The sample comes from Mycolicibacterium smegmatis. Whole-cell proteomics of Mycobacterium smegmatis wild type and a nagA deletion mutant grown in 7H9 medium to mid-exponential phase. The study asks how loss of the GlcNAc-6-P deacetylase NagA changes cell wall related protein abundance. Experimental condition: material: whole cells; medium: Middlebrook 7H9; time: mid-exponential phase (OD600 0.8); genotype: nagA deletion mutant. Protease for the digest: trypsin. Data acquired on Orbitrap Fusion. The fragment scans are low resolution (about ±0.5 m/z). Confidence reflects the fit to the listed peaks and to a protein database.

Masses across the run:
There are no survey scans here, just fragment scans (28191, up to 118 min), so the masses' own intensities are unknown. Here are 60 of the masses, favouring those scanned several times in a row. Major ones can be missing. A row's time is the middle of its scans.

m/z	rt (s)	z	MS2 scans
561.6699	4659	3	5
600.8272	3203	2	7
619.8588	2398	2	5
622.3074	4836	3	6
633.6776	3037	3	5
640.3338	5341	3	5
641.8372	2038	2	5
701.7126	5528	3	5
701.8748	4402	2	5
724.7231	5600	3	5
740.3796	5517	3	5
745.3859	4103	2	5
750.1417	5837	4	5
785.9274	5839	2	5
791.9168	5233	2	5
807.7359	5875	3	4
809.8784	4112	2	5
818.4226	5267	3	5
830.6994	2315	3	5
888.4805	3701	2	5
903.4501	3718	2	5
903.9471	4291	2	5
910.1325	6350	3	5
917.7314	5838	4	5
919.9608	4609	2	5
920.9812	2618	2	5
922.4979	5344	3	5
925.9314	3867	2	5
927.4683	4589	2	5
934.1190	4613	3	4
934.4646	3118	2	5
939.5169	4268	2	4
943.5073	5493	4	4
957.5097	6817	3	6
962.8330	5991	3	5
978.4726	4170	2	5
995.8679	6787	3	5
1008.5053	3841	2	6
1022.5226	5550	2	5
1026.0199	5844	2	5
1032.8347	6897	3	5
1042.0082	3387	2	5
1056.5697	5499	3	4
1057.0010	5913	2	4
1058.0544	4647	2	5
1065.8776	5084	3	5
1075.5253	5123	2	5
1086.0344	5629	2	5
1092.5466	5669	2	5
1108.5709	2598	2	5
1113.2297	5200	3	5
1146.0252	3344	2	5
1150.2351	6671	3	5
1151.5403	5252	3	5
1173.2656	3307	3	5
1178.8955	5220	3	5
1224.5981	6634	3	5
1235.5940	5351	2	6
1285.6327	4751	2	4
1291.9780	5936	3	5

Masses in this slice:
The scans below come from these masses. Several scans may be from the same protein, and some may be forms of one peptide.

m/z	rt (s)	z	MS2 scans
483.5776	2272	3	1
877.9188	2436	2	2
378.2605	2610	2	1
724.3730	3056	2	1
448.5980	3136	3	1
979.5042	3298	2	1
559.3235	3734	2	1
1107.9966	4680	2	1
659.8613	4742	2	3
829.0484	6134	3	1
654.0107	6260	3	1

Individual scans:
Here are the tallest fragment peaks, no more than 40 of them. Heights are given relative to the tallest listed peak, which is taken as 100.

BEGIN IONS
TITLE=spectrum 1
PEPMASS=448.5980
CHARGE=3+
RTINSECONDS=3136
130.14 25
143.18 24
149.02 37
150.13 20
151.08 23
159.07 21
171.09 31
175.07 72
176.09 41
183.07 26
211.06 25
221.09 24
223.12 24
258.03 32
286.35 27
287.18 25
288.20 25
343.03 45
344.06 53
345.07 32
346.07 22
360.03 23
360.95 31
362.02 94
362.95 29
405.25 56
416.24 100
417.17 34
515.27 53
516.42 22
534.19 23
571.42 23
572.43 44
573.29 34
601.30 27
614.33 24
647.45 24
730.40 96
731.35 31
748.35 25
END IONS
Peptide candidates:
* TRFPVEVVAAVR - 0.99
Identified fragments:
y1	175.07
b2	258.03
b3	405.25
y4	416.24
y4 iso1	417.17
y5	515.27
y5 iso1	516.42
b5	601.30
y6	614.33
b6	730.40
b6 iso1	731.35

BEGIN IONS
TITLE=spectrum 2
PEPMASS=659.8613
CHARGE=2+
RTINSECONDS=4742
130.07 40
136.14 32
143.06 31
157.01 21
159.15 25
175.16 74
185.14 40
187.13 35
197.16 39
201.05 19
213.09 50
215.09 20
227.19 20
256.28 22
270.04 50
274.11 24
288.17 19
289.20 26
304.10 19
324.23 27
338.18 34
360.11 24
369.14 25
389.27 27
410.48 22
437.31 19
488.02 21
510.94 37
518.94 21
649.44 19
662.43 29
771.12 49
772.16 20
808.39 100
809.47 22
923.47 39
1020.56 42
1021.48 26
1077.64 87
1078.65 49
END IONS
Peptide candidates:
* AAVGPDFPIIYR - 0.99
Identified fragments:
imm. Y	136.14
b2	143.06
y1-H2O	157.01
y1	175.16
y2	338.18
y8^2	510.94
y6	808.39
y6 iso1	809.47
y7	923.47
y8	1020.56
y8 iso1	1021.48
y9	1077.64
y9 iso1	1078.65

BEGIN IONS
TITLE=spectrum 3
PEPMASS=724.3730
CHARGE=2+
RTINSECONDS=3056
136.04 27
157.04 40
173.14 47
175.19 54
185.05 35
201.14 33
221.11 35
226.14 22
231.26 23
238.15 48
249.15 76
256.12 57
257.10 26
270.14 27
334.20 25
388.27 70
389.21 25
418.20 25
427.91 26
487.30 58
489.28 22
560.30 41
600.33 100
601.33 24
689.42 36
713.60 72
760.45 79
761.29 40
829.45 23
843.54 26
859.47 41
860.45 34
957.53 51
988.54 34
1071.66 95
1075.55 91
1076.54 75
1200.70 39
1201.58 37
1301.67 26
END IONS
Peptide candidates:
* ATTVSEVAEAAGVSR - 0.99
Identified fragments:
b2	173.14
y1	175.19
b3-H2O	256.12
y4	418.20
y5	489.28
y6	560.30
y7	689.42
y8	760.45
y8 iso1	761.29
y9	859.47
y10	988.54
y11	1075.55
y11 iso1	1076.54

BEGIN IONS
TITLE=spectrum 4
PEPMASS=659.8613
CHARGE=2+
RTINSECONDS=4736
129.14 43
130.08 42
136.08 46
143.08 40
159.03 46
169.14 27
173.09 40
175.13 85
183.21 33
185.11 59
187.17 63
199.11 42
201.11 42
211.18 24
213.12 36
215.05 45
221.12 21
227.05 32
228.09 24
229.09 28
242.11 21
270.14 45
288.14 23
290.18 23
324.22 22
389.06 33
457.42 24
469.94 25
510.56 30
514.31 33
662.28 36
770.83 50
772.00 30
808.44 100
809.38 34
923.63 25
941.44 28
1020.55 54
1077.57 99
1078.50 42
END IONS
The same precursor as scan 2 and at about the same time. The peaks in common include that scan's b2, y1, y6, y7, y8 and y9.
Peptide candidates:
* AAVGPDFPIIYR - 0.99
Identified fragments:
imm. Y	136.08
b2	143.08
y1	175.13
b3	242.11
y6	808.44
y6 iso1	809.38
y7	923.63
y8	1020.55
y9	1077.57
y9 iso1	1078.50

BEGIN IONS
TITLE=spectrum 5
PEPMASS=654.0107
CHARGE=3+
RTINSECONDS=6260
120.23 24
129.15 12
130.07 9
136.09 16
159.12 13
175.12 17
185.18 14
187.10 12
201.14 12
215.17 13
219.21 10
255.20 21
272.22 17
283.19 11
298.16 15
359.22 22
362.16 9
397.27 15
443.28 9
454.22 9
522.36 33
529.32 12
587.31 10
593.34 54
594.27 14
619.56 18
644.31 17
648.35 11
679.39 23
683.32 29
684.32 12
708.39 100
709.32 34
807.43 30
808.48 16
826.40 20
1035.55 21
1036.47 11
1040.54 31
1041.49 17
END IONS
Peptide candidates:
* SPLVGPQFVDLVDAYSPR - 0.99
Identified fragments:
imm. F	120.23
imm. Y	136.09
y1	175.12
b2	185.18
y2-NH3	255.20
y2	272.22
b3	298.16
y3	359.22
b4	397.27
b5	454.22
y4	522.36
y5	593.34
y5 iso1	594.27
parent-H2O^3	648.35
b7	679.39
y6	708.39
y6 iso1	709.32
y7	807.43
b8	826.40
y9	1035.55
y9 iso1	1036.47
b10	1040.54
b10 iso1	1041.49

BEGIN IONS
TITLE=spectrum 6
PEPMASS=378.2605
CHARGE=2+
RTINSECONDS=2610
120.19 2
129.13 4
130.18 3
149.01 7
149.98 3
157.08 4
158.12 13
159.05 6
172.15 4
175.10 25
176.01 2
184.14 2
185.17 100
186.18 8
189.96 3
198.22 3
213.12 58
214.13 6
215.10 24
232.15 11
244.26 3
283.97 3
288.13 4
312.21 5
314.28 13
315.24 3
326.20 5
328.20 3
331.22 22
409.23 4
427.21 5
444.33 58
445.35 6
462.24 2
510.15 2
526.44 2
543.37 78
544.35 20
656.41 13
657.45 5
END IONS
Peptide candidates:
* VLVLVGR - 0.95
Identified fragments:
y1-H2O	157.08
y1-NH3	158.12
y1	175.10
a2	185.17
b2	213.12
y2-NH3	215.10
y2	232.15
b3	312.21
y3-NH3	314.28
y3	331.22
y4-NH3	427.21
y4	444.33
y4 iso1	445.35
y5	543.37
y5 iso1	544.35
y6	656.41
y6 iso1	657.45

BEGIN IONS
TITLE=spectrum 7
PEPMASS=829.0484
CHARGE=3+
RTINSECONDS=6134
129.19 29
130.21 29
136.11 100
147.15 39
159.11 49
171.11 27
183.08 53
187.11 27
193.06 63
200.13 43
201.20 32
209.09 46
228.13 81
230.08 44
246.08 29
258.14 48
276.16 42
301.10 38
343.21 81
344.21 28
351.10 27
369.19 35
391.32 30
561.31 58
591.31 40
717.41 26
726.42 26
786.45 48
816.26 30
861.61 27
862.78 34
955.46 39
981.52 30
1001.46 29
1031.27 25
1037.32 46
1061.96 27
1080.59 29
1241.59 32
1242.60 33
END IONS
Peptide candidates:
* LNDAYWSDAHAFLAAYDGLDEK - 0.90
Identified fragments:
y1-H2O	129.19
imm. Y	136.11
y1	147.15
imm. W	159.11
a2	200.13
b2	228.13
y2	276.16
b3	343.21
y3	391.32
y5	561.31
y9	981.52
y11	1241.59

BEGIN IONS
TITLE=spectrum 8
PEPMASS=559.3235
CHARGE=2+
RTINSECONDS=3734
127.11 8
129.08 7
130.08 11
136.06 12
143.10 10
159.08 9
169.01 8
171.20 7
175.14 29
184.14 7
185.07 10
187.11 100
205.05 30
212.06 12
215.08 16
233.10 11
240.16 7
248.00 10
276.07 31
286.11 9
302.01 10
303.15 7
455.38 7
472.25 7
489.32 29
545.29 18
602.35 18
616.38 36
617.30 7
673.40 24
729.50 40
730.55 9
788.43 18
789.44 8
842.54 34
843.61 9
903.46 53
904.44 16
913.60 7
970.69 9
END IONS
Peptide candidates:
* M(ox)GALLASVIAR - 0.99
Identified fragments:
y1	175.14
b2-H2O	187.11
b2	205.05
a3	248.00
b3	276.07
y5	545.29
y6	616.38
y6 iso1	617.30
y7	729.50
y7 iso1	730.55
y8	842.54
y8 iso1	843.61
y9	913.60
y10	970.69

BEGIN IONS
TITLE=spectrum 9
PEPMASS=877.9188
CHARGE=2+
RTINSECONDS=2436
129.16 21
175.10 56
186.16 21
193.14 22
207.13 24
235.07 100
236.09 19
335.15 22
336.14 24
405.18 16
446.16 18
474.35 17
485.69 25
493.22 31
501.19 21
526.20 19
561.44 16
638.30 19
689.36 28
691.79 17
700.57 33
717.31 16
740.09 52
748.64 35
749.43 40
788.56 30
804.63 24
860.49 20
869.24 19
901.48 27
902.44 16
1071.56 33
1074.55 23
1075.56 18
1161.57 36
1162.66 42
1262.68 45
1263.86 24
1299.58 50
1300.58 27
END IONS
Peptide candidates:
* (ac)-TDPHTSSQAAATAIADR - 0.99
Identified fragments:
y1	175.10
y4	474.35
b4	493.22
y14^2	700.57
y7	717.31
y15^2	748.64
y8	788.56
parent-H2O^2	869.24
y11	1074.55
y11 iso1	1075.56
y12	1161.57
y13	1262.68
y13 iso1	1263.86

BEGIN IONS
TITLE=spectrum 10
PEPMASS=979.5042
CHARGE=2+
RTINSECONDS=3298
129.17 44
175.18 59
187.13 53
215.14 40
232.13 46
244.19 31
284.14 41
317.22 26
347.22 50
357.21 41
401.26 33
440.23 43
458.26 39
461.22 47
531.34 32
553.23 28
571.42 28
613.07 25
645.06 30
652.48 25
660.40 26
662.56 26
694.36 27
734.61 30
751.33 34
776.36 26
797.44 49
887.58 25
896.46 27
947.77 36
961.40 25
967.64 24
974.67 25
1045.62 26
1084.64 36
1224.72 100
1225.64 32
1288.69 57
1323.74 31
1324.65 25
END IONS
Peptide candidates:
* TLGADLVGM(ox)STVHETIAAR - 0.99
Identified fragments:
y1	175.18
a2	187.13
b2	215.14
a3	244.19
y3	317.22
b5-H2O	440.23
b5	458.26
y5	531.34
b6-H2O	553.23
b6	571.42
y12^2	645.06
b7-H2O	652.48
y6	660.40
y13^2	694.36
y7	797.44
y8	896.46
b10	961.40
y10	1084.64
y12	1288.69

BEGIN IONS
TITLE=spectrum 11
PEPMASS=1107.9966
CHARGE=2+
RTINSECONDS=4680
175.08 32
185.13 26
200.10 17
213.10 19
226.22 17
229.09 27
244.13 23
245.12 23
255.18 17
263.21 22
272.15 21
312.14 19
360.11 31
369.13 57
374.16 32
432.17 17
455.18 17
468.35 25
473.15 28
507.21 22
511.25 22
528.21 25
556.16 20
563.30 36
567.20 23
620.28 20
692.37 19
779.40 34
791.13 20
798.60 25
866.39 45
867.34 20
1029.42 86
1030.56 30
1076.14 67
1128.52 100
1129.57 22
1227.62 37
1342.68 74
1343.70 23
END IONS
Peptide candidates:
* IDEDM(ox)PGVDVVYSSEFSGPR - 0.99
Identified fragments:
y1	175.08
b2	229.09
y2-NH3	255.18
y2	272.15
y3-NH3	312.14
b4-H2O	455.18
b4	473.15
y5	563.30
b5	620.28
y6	692.37
y7	779.40
y15^2	798.60
y8	866.39
y8 iso1	867.34
y9	1029.42
y9 iso1	1030.56
y10	1128.52
y10 iso1	1129.57
y11	1227.62
y12	1342.68
y12 iso1	1343.70

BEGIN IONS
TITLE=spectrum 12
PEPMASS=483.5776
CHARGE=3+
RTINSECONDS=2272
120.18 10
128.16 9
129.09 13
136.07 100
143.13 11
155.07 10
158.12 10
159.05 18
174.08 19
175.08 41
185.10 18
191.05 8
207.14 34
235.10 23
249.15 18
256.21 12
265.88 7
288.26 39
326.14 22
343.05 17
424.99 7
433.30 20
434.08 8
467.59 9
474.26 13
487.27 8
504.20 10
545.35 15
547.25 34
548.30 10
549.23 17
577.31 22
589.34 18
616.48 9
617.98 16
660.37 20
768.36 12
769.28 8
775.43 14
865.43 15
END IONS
Peptide candidates:
* WRPHPWGEDLR - 0.99
Identified fragments:
y1-NH3	158.12
imm. W	159.05
y1	175.08
y2	288.26
b2-NH3	326.14
b4	577.31
y5	589.34
y6	775.43

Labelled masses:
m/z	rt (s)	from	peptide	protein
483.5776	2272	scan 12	WRPHPWGEDLR	Phosphodiesterase (A0QY08)
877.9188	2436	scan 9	(ac)-TDPHTSSQAAATAIADR	Purine nucleoside phosphorylase (A0QT39)
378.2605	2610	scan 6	VLVLVGR	Purine nucleoside phosphorylase (A0QT39)
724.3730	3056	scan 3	ATTVSEVAEAAGVSR	Transcriptional regulator (A0R217)
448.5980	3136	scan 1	TRFPVEVVAAVR	Oxidoreductase (A0QX14)
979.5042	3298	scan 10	TLGADLVGM(ox)STVHETIAAR	Purine nucleoside phosphorylase (A0QT39)
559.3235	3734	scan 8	M(ox)GALLASVIAR	Purine nucleoside phosphorylase (A0QT39)
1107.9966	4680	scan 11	IDEDM(ox)PGVDVVYSSEFSGPR	HAD-superfamily hydrolase, subfamily IIA (I7G2K2)
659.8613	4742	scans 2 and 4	AAVGPDFPIIYR	Oxidoreductase (A0QX14)
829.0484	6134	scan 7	LNDAYWSDAHAFLAAYDGLDEK	Transcriptional regulator (A0R217)
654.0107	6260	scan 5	SPLVGPQFVDLVDAYSPR	Purine nucleoside phosphorylase (A0QT39)

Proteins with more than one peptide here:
- Scans 1, 2 and 4: 2 peptides of Oxidoreductase (MSMEG_3137, A0QX14). These scans cover residues 201-224 of its 369 residues.
- Scans 3 and 7: 2 peptides of Transcriptional regulator (MSMEG_4953, A0R217). These scans cover residues 29-43 and 64-85 of its 201 residues.
- Scans 5, 6, 8, 9 and 10: 5 peptides of Purine nucleoside phosphorylase (MSMEG_1701, A0QT39). These scans cover residues 2-18, 78-84, 142-159, 195-213 and 253-263 of its 264 residues.